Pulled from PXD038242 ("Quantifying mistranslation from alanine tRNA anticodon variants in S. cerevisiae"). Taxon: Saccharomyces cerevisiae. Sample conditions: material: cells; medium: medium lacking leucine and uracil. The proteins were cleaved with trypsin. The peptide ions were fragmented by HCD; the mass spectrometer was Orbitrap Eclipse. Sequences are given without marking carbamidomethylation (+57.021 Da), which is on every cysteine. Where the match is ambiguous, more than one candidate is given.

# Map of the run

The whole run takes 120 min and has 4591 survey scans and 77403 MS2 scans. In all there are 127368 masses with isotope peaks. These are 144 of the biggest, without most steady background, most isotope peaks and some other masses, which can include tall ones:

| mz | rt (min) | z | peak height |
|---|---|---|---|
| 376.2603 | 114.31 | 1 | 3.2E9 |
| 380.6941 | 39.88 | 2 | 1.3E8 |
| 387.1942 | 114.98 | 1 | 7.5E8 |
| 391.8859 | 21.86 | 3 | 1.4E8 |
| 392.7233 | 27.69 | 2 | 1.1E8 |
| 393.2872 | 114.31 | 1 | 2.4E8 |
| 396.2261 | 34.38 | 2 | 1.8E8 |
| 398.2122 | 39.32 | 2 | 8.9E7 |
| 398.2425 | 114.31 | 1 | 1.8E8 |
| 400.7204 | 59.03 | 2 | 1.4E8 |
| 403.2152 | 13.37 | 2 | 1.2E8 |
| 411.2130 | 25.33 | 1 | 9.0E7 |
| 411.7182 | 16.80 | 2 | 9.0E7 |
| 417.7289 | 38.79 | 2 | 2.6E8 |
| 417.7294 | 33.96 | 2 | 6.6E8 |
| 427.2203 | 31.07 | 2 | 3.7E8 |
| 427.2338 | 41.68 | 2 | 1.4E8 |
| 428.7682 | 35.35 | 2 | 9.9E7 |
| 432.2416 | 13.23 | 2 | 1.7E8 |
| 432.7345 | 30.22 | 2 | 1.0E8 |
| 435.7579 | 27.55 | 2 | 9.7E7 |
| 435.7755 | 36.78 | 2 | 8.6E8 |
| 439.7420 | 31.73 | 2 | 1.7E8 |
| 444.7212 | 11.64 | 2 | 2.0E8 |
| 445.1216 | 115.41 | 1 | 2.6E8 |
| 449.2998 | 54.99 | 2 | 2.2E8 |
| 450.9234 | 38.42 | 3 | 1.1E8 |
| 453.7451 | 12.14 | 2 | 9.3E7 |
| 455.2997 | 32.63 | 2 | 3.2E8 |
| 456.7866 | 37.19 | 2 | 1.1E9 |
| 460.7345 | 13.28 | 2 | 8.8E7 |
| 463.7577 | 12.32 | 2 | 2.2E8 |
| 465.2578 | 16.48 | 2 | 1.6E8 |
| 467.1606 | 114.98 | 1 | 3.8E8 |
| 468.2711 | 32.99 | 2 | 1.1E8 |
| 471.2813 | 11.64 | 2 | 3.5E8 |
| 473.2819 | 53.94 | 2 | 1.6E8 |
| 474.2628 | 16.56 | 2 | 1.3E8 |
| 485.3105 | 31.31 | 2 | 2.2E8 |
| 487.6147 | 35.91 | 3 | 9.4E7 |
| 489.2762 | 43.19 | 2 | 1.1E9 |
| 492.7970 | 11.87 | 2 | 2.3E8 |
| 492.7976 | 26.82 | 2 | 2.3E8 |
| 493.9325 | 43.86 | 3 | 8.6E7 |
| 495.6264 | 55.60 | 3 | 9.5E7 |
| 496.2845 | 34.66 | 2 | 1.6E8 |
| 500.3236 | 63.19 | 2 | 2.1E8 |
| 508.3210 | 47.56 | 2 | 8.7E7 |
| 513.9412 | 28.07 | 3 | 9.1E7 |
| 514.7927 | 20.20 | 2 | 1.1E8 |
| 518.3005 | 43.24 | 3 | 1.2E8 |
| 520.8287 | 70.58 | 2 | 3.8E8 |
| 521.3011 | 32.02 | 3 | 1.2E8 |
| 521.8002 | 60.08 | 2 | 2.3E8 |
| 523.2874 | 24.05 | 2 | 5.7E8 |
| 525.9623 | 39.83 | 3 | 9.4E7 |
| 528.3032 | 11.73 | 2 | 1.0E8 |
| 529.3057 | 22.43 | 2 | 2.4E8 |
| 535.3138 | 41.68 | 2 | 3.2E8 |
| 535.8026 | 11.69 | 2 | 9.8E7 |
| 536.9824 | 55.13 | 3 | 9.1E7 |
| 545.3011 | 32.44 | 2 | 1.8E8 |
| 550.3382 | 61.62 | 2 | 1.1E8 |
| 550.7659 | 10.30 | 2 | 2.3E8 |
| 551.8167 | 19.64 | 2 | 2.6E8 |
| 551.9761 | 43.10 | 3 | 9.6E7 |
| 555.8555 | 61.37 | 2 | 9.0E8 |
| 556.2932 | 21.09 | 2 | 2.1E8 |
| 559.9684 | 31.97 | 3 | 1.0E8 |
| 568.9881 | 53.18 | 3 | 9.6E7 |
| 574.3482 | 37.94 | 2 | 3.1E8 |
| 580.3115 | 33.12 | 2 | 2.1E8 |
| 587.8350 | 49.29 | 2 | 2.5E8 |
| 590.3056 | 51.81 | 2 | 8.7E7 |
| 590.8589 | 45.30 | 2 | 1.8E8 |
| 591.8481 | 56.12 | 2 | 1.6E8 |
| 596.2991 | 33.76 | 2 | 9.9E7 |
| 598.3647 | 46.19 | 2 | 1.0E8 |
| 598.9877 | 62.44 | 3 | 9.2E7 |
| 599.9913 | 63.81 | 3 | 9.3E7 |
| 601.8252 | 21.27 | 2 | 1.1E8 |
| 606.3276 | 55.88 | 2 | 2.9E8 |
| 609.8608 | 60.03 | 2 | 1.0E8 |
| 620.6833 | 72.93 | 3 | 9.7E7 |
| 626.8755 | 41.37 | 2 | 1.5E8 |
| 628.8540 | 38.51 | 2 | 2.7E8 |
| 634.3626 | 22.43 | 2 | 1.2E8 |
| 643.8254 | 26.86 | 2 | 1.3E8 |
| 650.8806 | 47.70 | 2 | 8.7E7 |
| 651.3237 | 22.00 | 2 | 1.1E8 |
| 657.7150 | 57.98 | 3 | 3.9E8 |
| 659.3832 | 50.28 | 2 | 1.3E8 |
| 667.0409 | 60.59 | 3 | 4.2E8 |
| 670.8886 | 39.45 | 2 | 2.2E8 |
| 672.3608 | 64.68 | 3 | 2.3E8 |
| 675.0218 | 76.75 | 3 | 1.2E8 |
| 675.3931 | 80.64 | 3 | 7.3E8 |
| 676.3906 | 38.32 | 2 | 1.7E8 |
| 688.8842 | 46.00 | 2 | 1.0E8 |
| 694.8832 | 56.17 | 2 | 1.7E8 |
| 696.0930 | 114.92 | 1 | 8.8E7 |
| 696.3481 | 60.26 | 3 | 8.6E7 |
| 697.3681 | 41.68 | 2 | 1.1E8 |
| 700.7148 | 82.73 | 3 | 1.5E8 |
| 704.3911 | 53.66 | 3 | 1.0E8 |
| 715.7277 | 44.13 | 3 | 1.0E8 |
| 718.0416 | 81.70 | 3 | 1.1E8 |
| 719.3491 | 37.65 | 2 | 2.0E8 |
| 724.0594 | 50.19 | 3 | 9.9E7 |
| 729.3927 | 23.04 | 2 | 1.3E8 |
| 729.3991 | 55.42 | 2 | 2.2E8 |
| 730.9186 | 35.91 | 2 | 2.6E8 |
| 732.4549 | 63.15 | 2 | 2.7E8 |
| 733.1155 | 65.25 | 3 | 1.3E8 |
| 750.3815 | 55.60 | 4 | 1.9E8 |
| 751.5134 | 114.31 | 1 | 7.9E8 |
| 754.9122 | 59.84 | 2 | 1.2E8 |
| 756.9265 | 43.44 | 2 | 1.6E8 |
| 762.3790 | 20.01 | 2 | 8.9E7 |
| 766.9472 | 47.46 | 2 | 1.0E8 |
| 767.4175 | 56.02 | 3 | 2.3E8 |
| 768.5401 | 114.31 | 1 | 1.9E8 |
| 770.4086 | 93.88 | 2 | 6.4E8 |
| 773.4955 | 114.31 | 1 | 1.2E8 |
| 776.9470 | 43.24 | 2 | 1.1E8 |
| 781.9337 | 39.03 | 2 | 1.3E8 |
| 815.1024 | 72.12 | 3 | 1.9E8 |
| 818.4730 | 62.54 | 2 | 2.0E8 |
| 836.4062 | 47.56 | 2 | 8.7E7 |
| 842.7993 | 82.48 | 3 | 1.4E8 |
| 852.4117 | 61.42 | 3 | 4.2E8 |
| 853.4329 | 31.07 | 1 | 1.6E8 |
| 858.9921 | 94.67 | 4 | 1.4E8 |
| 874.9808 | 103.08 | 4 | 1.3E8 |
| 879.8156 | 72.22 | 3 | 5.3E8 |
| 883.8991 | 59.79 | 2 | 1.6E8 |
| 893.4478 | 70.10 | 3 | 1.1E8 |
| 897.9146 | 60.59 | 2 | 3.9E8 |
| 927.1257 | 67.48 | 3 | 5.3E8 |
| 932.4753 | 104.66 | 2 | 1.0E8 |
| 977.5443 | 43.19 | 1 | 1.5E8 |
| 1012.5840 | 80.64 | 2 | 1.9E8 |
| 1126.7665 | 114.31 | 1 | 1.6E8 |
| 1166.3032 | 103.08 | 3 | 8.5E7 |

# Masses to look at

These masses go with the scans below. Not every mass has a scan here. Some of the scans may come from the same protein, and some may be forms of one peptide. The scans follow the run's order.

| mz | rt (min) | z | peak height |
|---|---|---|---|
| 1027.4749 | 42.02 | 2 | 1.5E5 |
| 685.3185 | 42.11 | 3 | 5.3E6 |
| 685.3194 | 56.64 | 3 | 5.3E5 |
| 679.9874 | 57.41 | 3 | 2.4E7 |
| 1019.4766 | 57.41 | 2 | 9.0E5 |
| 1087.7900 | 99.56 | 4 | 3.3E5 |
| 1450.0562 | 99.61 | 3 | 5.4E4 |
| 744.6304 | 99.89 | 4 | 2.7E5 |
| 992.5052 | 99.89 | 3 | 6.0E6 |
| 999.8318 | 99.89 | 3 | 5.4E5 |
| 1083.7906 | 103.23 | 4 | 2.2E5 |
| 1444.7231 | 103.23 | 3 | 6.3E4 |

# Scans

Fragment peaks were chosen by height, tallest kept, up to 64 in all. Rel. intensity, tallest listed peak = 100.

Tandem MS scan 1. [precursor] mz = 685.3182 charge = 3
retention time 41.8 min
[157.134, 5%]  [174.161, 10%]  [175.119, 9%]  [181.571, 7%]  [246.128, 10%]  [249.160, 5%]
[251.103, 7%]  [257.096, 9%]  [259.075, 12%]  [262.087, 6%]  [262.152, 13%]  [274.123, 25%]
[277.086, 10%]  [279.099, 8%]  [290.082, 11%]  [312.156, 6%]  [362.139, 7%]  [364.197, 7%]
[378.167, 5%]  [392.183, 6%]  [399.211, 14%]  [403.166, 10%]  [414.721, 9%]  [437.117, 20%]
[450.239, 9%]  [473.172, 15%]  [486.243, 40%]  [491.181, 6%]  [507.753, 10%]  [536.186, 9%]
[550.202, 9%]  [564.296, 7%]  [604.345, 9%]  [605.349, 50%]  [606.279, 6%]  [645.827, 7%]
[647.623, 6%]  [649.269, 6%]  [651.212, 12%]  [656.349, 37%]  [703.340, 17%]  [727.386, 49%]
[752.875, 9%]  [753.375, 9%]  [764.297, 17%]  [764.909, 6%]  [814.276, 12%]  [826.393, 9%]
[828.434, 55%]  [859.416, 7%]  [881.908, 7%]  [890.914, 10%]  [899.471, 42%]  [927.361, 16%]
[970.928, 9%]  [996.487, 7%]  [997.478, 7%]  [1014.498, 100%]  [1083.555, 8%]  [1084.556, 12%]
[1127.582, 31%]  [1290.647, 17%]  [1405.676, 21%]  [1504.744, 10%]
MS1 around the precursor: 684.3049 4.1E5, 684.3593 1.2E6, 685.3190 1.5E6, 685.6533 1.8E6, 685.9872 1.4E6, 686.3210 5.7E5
Best hit: ICEM(+15.99)VDYIDATAK(+42.01)SHSR, probability 0.99
Identified fragments:
mz,ion
1014.50,y9
828.43,y7
727.39,y6
899.47,y8
486.24,y4
656.35,y5
1127.58,y10
274.12,b2
1405.68,y12
437.12,int(CEM(+15.99))
764.30,b6
1290.65,y11
703.34,y12^2+
927.36,b7
399.21,y3
262.15,y2
259.08,int(EM(+15.99)-18)
290.08,int(CE)
277.09,int(EM(+15.99))
507.75,y9^2+
890.91,y15^2+
246.13,a2
403.17,b3
1504.74,y13
826.39,y14^2+
753.38,y13^2+ isotope
414.72,y7^2+
550.20,b4
752.88,y13^2+
175.12,y1
970.93,y16^2+
450.24,y8^2+
536.19,int(CEM(+15.99)V)
279.10,int(DY)
645.83,y11^2+
996.49,y9-18
364.20,y6^2+
564.30,y10^2+
251.10,int(DY-28)
362.14,int(M(+15.99)VD)
997.48,y9-17
881.91,y15-18^2+
262.09,int(CE-28)
392.18,int(DYI)
649.27,b5
647.62,y16^3+
491.18,int(EM(+15.99)VD)
378.17,int(VDY)

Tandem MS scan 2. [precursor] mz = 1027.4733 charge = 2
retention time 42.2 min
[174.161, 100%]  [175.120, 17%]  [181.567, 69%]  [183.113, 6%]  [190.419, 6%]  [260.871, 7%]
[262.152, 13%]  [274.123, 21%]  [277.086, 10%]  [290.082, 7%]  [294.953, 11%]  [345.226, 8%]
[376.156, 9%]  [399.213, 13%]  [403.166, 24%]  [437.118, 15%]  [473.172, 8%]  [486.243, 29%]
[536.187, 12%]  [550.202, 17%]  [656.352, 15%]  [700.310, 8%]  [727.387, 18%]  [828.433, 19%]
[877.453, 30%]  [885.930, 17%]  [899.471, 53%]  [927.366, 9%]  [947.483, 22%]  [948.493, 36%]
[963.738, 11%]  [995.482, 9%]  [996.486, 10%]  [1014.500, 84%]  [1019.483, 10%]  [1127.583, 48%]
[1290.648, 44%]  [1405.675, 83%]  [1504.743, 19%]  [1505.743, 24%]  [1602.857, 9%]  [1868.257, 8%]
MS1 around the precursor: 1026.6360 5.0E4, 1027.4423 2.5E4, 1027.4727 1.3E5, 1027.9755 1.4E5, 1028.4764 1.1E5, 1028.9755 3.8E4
Same neutral mass as scan 1, at another charge and at about the same time. Shared peaks include that scan's y6, y7, y8, y9, y10, y11, y12 and y13.
Best hit: ICEM(+15.99)VDYIDATAK(+42.01)SHSR, probability 0.99
Identified fragments:
mz,ion
1014.50,y9
1405.68,y12
899.47,y8
1127.58,y10
1290.65,y11
486.24,y4
403.17,b3
1505.74,y13 isotope
274.12,b2
828.43,y7
1504.74,y13
727.39,y6
550.20,b4
175.12,y1
437.12,int(CEM(+15.99))
656.35,y5
399.21,y3
262.15,y2
536.19,int(CEM(+15.99)V)
277.09,int(EM(+15.99))
996.49,y9-18
927.37,b7
376.16,int(EM(+15.99)V)
290.08,int(CE)

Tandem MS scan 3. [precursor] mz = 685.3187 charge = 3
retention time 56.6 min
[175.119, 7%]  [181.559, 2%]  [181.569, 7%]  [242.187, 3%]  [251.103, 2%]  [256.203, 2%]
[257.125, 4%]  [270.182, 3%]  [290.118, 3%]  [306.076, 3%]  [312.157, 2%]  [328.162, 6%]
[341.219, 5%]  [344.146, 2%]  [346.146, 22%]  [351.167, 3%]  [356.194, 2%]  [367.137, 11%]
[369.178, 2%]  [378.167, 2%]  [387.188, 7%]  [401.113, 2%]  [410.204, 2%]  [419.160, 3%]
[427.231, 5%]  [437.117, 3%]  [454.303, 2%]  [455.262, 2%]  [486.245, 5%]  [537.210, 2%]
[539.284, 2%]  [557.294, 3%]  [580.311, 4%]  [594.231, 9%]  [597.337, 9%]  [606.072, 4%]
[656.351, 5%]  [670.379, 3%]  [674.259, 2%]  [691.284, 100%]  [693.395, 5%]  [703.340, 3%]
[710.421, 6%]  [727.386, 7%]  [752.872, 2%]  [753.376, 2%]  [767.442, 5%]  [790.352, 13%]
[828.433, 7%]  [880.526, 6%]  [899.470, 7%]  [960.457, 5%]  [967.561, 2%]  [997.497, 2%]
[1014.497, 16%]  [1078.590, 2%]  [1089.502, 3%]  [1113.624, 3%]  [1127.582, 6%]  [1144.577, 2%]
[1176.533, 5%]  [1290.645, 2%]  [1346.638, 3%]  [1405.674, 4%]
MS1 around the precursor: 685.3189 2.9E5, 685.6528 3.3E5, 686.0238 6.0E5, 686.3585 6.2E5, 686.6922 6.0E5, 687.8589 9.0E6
Same precursor as scan 1, but 15 min later. Shared peaks include that scan's y7, y8, y9, y10, y11, y12, y12^2+ and y13^2+.
Best hit: ICEM(+15.99)VDYIDATAK(+42.01)SHSR, probability 0.99
Identified fragments:
mz,ion
1014.50,y9
828.43,y7
175.12,y1
727.39,y6
899.47,y8
1127.58,y10
656.35,y5
486.25,y4
1405.67,y12
703.34,y12^2+
1290.65,y11
753.38,y13^2+ isotope
752.87,y13^2+

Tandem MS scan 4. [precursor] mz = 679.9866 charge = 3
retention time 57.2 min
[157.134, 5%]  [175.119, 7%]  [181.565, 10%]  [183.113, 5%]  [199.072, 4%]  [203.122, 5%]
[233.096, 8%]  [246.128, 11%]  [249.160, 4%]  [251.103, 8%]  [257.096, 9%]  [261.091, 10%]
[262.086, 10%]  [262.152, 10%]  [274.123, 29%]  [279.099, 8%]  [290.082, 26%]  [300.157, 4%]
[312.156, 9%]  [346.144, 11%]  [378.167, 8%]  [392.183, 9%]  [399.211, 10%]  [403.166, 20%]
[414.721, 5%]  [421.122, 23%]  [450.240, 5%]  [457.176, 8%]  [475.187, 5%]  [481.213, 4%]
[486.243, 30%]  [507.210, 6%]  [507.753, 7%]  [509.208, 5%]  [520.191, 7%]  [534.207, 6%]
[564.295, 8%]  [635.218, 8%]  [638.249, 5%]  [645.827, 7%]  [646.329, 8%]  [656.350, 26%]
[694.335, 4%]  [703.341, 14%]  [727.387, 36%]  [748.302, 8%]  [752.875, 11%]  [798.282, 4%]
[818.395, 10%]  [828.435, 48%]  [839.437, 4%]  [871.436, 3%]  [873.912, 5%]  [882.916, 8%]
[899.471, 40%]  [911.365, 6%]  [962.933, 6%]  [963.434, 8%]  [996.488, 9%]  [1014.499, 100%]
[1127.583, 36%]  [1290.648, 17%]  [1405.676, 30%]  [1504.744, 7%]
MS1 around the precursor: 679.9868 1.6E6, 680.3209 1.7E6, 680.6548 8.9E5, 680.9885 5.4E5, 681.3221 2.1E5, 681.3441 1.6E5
Against scan 2, this peptide measures about 15.99 Da lighter. The peaks in common include that scan's y6, y7, y8, y9, y10, y11, y12 and y13. Moved by the same mass: scan 2's b4 to 534.21, b7 to 911.37.
Best hit: ICEMVDYIDATAK(+42.01)SHSR, probability 0.99
Identified fragments:
mz,ion
1014.50,y9
828.44,y7
899.47,y8
1127.58,y10
727.39,y6
486.24,y4
1405.68,y12
274.12,b2
290.08,int(CE)
656.35,y5
421.12,int(CEM)
403.17,b3
1290.65,y11
703.34,y12^2+
752.88,y13^2+
246.13,a2
346.14,int(MVD)
261.09,int(EM)
818.40,y14^2+
262.09,int(CE-28)
399.21,y3
262.15,y2
996.49,y9-18
392.18,int(DYI)
251.10,int(DY-28)
963.43,y16^2+ isotope
748.30,b6
564.30,y10^2+
233.10,int(EM-28)
646.33,y11^2+ isotope
279.10,int(DY)
378.17,int(VDY)
882.92,y15^2+
507.75,y9^2+
1504.74,y13
520.19,int(CEMV)
645.83,y11^2+
175.12,y1
911.37,b7
507.21,int(DYID)
962.93,y16^2+
534.21,b4
475.19,int(EMVD)
414.72,y7^2+
450.24,y8^2+
509.21,int(MVDY)
873.91,y15-18^2+
300.16,int(IDA)
694.34,y12-18^2+

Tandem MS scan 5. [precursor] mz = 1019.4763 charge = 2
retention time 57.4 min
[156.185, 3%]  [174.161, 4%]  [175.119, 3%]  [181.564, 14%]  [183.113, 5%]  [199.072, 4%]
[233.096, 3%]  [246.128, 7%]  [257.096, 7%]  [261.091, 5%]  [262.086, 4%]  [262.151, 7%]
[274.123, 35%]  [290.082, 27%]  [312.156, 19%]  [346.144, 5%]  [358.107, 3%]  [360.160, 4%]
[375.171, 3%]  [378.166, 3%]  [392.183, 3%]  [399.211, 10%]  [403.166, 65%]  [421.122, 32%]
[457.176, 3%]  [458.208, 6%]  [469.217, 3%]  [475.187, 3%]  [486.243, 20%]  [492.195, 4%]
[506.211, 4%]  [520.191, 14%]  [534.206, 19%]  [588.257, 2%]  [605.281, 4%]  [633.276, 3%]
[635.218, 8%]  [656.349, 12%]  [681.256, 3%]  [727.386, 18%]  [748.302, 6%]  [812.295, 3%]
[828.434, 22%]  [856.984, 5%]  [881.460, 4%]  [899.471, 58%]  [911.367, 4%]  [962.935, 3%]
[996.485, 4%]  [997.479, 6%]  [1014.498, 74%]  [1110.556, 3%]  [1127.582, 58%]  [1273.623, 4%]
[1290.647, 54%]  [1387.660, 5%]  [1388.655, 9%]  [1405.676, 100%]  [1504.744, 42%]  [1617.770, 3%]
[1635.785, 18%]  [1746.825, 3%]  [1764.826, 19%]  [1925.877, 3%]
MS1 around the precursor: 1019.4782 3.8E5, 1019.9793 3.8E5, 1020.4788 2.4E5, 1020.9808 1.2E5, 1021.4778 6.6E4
The same neutral mass as scan 4, in a different charge state and at about the same time. Shared peaks include scan 4's y7, y8, y9, y10, y11, y12, y13 and y16^2+.
Best hit: ICEMVDYIDATAK(+42.01)SHSR, probability 0.99
Identified fragments:
mz,ion
1405.68,y12
1014.50,y9
403.17,b3
899.47,y8
1127.58,y10
1290.65,y11
1504.74,y13
274.12,b2
421.12,int(CEM)
290.08,int(CE)
828.43,y7
486.24,y4
1764.83,y15
534.21,b4
727.39,y6
1635.79,y14
520.19,int(CEMV)
656.35,y5
399.21,y3
1388.66,y12-17
262.15,y2
246.13,a2
748.30,b6
997.48,y9-17
346.14,int(MVD)
1387.66,y12-18
261.09,int(EM)
262.09,int(CE-28)
911.37,b7
996.49,y9-18
506.21,a4
881.46,y8-18
360.16,int(EMV)
1273.62,y11-17
605.28,a5
175.12,y1
475.19,int(EMVD)
392.18,int(DYI)
962.94,y16^2+
1746.83,y15-18
469.22,y4-17
633.28,b5
375.17,a3
1110.56,y10-17
378.17,int(VDY)
233.10,int(EM-28)
1617.77,y14-18

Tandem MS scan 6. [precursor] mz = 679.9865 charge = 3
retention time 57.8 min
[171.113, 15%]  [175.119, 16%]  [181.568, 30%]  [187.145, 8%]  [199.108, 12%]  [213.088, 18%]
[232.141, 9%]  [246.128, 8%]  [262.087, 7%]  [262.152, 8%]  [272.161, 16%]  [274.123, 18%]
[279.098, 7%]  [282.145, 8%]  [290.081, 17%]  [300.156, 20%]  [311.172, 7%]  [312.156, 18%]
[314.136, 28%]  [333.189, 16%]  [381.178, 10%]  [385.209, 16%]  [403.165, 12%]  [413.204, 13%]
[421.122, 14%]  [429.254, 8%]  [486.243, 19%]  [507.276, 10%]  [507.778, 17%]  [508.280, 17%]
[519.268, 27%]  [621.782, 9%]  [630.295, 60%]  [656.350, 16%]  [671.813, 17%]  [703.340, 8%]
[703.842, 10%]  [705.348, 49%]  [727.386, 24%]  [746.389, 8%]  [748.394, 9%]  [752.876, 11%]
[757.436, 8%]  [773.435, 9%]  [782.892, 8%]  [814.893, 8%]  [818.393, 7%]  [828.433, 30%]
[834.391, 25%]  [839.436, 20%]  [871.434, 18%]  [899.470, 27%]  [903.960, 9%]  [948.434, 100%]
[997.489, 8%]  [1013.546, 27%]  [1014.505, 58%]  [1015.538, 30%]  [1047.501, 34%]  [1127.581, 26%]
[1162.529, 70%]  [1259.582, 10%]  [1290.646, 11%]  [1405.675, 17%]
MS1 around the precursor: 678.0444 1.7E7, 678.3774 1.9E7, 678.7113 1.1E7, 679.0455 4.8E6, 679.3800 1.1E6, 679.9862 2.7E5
The same precursor as scan 4. Recurring here: scan 4's y8, y9, y10, y11, y12, y12^2+, y13^2+ and y14^2+.
Best hit: ICEMVDYIDATAK(+42.01)SHSR, probability 0.99
Identified fragments:
mz,ion
1014.51,y9
828.43,y7
899.47,y8
1127.58,y10
727.39,y6
300.16,int(IDA)
486.24,y4
274.12,b2
1405.68,y12
656.35,y5
175.12,y1
421.12,int(CEM)
403.17,b3
1290.65,y11
752.88,y13^2+
703.84,y12^2+ isotope
703.34,y12^2+
262.15,y2
246.13,a2
818.39,y14^2+
Probable second peptide in the scan: TPDVNEWWTGR, 2+, precursor 680.82. Ions: b2 199.11, y2 232.14, b3 314.14, y3 333.19, b4 413.20, y4 519.27, y5 705.35, y6 834.39, y7 948.43, y8 1047.50, y9 1162.53, y10 1259.58

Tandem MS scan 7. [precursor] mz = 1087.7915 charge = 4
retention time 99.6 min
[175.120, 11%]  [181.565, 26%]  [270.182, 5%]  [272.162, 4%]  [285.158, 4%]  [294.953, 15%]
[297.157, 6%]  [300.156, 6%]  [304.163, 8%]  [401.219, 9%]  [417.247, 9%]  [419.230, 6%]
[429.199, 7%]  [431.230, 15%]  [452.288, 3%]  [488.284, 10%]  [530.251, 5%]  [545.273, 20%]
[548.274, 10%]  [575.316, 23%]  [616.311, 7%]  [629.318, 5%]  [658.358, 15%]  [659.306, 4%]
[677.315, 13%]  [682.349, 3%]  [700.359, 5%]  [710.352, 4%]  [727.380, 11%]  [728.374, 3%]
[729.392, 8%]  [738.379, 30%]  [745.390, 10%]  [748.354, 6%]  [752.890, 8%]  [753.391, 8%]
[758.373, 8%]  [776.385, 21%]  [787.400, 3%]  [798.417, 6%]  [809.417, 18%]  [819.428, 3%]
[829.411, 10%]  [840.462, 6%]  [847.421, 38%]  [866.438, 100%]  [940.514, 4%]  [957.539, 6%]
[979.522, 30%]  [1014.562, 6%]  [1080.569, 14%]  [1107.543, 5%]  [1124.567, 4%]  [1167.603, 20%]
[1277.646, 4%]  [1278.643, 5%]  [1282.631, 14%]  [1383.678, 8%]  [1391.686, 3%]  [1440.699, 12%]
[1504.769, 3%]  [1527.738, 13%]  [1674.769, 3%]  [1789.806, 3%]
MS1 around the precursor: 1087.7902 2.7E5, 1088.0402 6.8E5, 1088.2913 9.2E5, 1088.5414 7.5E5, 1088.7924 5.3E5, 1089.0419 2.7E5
Best hit: FTK(+42.01)EEVAPYK(+42.01)NLSIVGLVGSIDNDM(+15.99)SGTDSTIGAYSALER, probability 0.90
Identified fragments:
mz,ion
866.44,y8
847.42,b7
738.38,y6
979.52,y9
575.32,y5
776.39,b6
1167.60,y11
545.27,b9-18^2+
809.42,y7
431.23,int(PYK(+42.01))
658.36,int(PYK(+42.01)NL)
1282.63,y12
1080.57,y10
1527.74,y15
677.32,b5
1440.70,y14
175.12,y1
829.41,b7-18
548.27,b4
488.28,y4
745.39,int(PYK(+42.01)NLS)
401.22,b3-18
417.25,y3
753.39,b12^2+ isotope
304.16,y2
752.89,b12^2+
758.37,b6-18
1383.68,y13
429.20,int(K(+42.01)EE)
419.23,b3
300.16,int(K(+42.01)E)
270.18,int(IVG)
530.25,int(TK(+42.01)EE)
1107.54,b9
1278.64,b10 isotope
659.31,b5-18
1277.65,b10
285.16,int(K(+42.01)N)
272.16,int(TK(+42.01))
1789.81,y17
819.43,a7
787.40,b13-18^2+
1504.77,b12
1674.77,y16
1391.69,b11

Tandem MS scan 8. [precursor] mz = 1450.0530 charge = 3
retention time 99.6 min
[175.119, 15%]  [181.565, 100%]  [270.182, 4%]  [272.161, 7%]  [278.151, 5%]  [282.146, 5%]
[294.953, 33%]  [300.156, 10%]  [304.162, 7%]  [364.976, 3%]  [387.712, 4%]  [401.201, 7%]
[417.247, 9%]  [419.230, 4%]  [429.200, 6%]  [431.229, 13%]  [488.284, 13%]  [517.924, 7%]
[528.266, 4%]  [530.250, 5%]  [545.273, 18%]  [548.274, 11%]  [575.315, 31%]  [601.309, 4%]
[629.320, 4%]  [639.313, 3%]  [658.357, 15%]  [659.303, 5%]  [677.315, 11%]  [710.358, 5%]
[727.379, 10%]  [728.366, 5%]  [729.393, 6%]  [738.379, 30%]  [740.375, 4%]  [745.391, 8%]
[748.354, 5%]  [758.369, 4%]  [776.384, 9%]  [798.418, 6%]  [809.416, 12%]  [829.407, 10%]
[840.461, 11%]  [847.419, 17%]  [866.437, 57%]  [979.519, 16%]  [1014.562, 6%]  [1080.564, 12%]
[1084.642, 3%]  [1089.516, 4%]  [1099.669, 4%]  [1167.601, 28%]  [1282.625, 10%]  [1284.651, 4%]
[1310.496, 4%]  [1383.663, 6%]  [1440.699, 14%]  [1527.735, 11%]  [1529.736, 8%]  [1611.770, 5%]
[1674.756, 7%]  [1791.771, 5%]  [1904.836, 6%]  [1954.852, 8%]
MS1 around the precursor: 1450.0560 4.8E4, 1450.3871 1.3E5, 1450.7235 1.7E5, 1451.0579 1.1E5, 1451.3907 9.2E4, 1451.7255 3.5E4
Same neutral mass as scan 7, in a different charge state and at about the same time. Shared peaks include that scan's y9, y10, y11, y12, y13, y14, y15 and y16.
Best hit: FTK(+42.01)EEVAPYK(+42.01)NLSIVGLVGSIDNDM(+15.99)SGTDSTIGAYSALER, probability 0.90
Identified fragments:
mz,ion
866.44,y8
575.32,y5
738.38,y6
1167.60,y11
545.27,b9-18^2+
847.42,b7
979.52,y9
658.36,int(PYK(+42.01)NL)
175.12,y1
1440.70,y14
431.23,int(PYK(+42.01))
488.28,y4
809.42,y7
1080.56,y10
548.27,b4
677.32,b5
1527.74,y15
829.41,b7-18
1282.63,y12
300.16,int(K(+42.01)E)
776.38,b6
417.25,y3
745.39,int(PYK(+42.01)NLS)
272.16,int(TK(+42.01))
401.20,int(TK(+42.01)E)
1674.76,y16
304.16,y2
429.20,int(K(+42.01)EE)
1383.66,y13
282.15,int(K(+42.01)E-18)
659.30,b5-18
530.25,int(TK(+42.01)EE)
758.37,b6-18
528.27,int(K(+42.01)EEV)
1089.52,b9-18
419.23,b3
270.18,int(IVG)

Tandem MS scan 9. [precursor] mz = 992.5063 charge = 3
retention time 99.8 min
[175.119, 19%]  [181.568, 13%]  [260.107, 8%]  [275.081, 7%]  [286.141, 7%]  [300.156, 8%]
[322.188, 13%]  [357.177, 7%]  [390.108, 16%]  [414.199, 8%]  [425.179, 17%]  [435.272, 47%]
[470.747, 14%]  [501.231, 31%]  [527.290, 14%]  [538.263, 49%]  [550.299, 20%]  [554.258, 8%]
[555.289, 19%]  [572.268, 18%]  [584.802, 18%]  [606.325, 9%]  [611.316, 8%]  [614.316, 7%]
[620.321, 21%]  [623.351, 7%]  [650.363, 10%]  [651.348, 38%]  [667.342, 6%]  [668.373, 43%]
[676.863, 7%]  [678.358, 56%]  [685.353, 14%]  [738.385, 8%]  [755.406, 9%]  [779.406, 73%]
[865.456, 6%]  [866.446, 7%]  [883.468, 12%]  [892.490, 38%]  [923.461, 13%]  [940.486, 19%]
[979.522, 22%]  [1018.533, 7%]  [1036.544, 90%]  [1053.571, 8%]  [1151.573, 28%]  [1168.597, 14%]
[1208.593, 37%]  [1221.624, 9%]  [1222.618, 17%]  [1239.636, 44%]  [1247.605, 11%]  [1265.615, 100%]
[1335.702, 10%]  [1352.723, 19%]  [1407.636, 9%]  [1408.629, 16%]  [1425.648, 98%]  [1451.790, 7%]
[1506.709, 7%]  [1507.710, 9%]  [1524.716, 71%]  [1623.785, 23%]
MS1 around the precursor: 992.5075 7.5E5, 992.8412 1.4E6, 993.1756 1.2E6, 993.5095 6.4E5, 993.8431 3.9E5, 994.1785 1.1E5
Best hit: QAAGNLISQGIDALVVCGGDGSLTGADLFR, probability 0.99
Identified fragments:
mz,ion
1265.62,y13
1425.65,y14
1036.54,y10
779.41,y7
1524.72,y15
678.36,y6
538.26,b6-17
435.27,y3
1239.64,b13
668.37,b7
892.49,y8
651.35,b7-17
1208.59,y12
1151.57,y11
1623.79,y16
979.52,y9
550.30,y4
940.49,b10
1352.72,b14
555.29,b6
175.12,y1
425.18,b5-17
1222.62,b13-17
390.11,int(CGGD)
1408.63,y14-17
1168.60,b12
322.19,y2
923.46,b10-17
883.47,b9
1247.61,y13-18
650.36,b7-18
1335.70,b14-17
1407.64,y14-18
1221.62,b13-18
755.41,b8
1507.71,y15-18 isotope
738.39,b8-17
1053.57,b11
414.20,int(QGID)
260.11,int(VC)
300.16,int(IDA)
866.45,b9-17
1506.71,y15-18
1451.79,b15
286.14,int(GID)
275.08,int(CGG)
1018.53,y10-18
357.18,int(GIDA)
865.46,b9-18

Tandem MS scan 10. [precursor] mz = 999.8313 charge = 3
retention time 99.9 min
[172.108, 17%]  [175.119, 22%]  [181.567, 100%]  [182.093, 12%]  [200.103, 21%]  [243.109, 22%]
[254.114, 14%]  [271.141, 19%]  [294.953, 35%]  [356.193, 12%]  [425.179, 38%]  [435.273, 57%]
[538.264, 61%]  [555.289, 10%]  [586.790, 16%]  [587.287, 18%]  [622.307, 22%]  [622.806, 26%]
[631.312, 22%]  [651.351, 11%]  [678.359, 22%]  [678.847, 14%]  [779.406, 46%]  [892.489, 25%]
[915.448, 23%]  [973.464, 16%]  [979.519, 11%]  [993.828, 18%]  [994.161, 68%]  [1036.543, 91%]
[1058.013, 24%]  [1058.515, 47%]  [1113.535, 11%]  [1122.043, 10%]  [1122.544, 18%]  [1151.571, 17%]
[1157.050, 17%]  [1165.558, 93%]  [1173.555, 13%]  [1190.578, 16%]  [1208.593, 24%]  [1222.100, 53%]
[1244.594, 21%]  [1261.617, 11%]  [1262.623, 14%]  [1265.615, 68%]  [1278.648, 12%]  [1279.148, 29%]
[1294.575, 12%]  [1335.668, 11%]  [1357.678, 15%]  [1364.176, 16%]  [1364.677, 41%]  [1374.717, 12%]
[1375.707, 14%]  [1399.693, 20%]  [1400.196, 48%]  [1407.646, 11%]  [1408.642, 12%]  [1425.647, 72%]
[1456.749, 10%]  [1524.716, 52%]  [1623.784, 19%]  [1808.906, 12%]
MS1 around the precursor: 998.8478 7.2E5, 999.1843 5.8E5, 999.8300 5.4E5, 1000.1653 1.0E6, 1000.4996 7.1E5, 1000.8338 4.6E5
Against scan 9, the neutral mass is about 21.98 Da heavier. Recurring here: scan 9's y9, y10, y11, y12, y13, y14, y15 and y16. Moved by the same mass: that scan's b12 to 1190.58, b13 to 1261.62.
Best hit: QAAGNLISQGIDALVVCGGDGSLTGADLFR + a sodium ion in place of a proton (+21.982 Da) (site open), probability 0.90
Identified fragments:
mz,ion
1165.56,y23^2+
1036.54,y10
1425.65,y14
994.16,precursor-17^3+
1265.62,y13
538.26,b6-17
435.27,y3
1222.10,y24^2+
1524.72,y15
1400.20,y28^2+ isotope
1058.52,y21^2+ isotope
779.41,y7
1364.68,y27^2+ isotope
425.18,b5-17
1279.15,y25^2+ isotope
892.49,y8
1208.59,y12
1058.01,y21^2+
175.12,y1
243.11,int(AGN)
678.36,y6
200.10,b2
1244.59,b13-17
1399.69,y28^2+
271.14,b3
1623.78,y16
1122.54,y22^2+ isotope
993.83,precursor-18^3+
1151.57,y11
1157.05,y23-17^2+
172.11,a2
1364.18,y27^2+
1190.58,b12
1357.68,b14-17
254.11,b3-17
1262.62,b13 isotope
1173.56,b12-17
1408.64,y14-18 isotope
182.09,b2-18
356.19,int(AGNL)
1278.65,y25^2+
1113.54,y22-17^2+
1261.62,b13
979.52,y9
651.35,b7-17
1407.65,y14-18
1335.67,y26^2+
1122.04,y22^2+
1456.75,b15-17
555.29,b6

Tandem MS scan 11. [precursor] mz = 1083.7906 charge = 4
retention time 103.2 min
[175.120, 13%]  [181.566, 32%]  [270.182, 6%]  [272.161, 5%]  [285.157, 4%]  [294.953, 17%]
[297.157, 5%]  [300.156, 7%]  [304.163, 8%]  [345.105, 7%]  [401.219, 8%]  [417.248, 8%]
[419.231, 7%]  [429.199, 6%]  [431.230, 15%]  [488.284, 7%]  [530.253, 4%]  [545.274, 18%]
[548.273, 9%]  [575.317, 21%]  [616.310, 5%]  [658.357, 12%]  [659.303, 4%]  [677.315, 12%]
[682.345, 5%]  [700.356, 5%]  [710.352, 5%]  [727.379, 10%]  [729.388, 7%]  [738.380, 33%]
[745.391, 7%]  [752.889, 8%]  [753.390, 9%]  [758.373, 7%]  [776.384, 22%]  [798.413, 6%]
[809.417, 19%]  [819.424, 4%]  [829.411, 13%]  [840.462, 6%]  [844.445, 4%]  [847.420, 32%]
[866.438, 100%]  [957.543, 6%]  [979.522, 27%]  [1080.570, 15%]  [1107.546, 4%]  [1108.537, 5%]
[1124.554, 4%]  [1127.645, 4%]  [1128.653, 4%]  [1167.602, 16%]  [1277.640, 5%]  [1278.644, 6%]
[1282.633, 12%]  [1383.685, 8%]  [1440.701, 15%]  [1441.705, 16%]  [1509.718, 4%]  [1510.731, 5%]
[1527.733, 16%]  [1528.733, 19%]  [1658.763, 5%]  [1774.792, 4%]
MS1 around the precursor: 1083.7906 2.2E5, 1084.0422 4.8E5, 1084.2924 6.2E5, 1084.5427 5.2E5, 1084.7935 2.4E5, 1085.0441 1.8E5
Compared with scan 7, the neutral mass is about 16.00 Da lighter. Recurring here: scan 7's y8, y9, y10, y11, y12, y13, y14 and y15. Shifted by that mass: that scan's y16 to 1658.76.
Best hit: FTK(+42.01)EEVAPYK(+42.01)NLSIVGLVGSIDNDMSGTDSTIGAYSALER, probability 0.90
Identified fragments:
mz,ion
866.44,y8
738.38,y6
847.42,b7
979.52,y9
776.38,b6
575.32,y5
809.42,y7
1528.73,y15 isotope
545.27,int(PYK(+42.01)N)
1441.71,y14 isotope
1167.60,y11
1527.73,y15
1440.70,y14
1080.57,y10
431.23,int(PYK(+42.01))
175.12,y1
829.41,b7-18
1282.63,y12
677.32,b5
658.36,int(PYK(+42.01)NL)
753.39,b12^2+ isotope
548.27,b4
401.22,b3-18
304.16,y2
417.25,y3
1383.69,y13
752.89,b12^2+
488.28,y4
745.39,int(PYK(+42.01)NLS)
300.16,int(K(+42.01)E)
758.37,b6-18
345.11,int(DND)
419.23,b3
270.18,int(IVG)
429.20,int(K(+42.01)EE)
1278.64,b10 isotope
1658.76,y16
1277.64,b10
1510.73,y15-18 isotope
272.16,int(TK(+42.01))
1107.55,b9
1509.72,y15-18
659.30,b5-18
285.16,int(K(+42.01)N)
819.42,a7

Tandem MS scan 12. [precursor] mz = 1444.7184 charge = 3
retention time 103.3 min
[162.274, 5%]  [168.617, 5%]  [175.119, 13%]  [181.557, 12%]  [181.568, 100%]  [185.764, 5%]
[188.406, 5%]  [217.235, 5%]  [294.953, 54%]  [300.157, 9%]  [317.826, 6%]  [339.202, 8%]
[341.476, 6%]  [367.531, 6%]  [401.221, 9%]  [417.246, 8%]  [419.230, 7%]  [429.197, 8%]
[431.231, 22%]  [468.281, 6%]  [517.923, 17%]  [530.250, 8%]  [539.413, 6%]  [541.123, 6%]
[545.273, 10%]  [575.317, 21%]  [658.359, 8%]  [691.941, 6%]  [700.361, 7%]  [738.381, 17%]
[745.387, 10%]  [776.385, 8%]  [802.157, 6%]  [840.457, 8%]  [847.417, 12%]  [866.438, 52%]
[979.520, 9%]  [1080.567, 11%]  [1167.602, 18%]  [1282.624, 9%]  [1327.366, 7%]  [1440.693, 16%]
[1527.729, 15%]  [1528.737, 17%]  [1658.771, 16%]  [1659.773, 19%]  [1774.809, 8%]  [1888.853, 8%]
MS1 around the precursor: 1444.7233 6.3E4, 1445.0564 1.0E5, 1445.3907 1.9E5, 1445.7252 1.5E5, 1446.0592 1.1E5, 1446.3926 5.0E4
Best hit: FTK(+42.01)EEVAPYK(+42.01)NLSIVGLVGSIDNDMSGTDSTIGAYSALER, probability 0.40
Identified fragments:
mz,ion
866.44,y8
431.23,int(PYK(+42.01))
575.32,y5
1659.77,y16 isotope
1167.60,y11
738.38,y6
1528.74,y15 isotope
1440.69,y14
1658.77,y16
1527.73,y15
175.12,y1
847.42,b7
1080.57,y10
745.39,int(PYK(+42.01)NLS)
545.27,b9-18^2+
979.52,y9
1282.62,y12
401.22,b3-18
300.16,int(EVA)
776.39,b6
417.25,y3
658.36,int(PYK(+42.01)NL)
429.20,int(K(+42.01)EE)
530.25,int(TK(+42.01)EE)
419.23,b3

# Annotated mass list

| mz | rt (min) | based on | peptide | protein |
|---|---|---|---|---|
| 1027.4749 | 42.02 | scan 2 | ICEM(+15.99)VDYIDATAK(+42.01)SHSR | PFK1 |
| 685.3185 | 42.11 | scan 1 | ICEM(+15.99)VDYIDATAK(+42.01)SHSR | PFK1 |
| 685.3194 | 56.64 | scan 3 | ICEM(+15.99)VDYIDATAK(+42.01)SHSR | PFK1 |
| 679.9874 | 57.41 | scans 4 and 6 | ICEMVDYIDATAK(+42.01)SHSR | PFK1 |
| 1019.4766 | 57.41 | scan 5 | ICEMVDYIDATAK(+42.01)SHSR | PFK1 |
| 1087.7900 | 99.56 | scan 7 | FTK(+42.01)EEVAPYK(+42.01)NLSIVGLVGSIDNDM(+15.99)SGTDSTIGAYSALER | PFK1 |
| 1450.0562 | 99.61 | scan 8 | FTK(+42.01)EEVAPYK(+42.01)NLSIVGLVGSIDNDM(+15.99)SGTDSTIGAYSALER | PFK1 |
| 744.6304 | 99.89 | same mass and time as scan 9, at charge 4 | QAAGNLISQGIDALVVCGGDGSLTGADLFR | PFK1 |
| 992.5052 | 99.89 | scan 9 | QAAGNLISQGIDALVVCGGDGSLTGADLFR | PFK1 |
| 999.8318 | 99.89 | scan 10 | QAAGNLISQGIDALVVCGGDGSLTGADLFR + a sodium ion in place of a proton (+21.982 Da) (site open) | PFK1 |
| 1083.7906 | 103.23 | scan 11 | FTK(+42.01)EEVAPYK(+42.01)NLSIVGLVGSIDNDMSGTDSTIGAYSALER | PFK1 |
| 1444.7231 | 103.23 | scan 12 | FTK(+42.01)EEVAPYK(+42.01)NLSIVGLVGSIDNDMSGTDSTIGAYSALER (only a guess) | PFK1, if the peptide is right |

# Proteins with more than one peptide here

- Scans 1, 2, 3, 4, 5, 6, 7, 8, 9, 10 and 11: 3 peptides of ATP-dependent 6-phosphofructokinase subunit alpha (PFK1, P16861). These scans cover residues 290-319 and 335-391 of its 987 residues. Scan 12 may belong here too.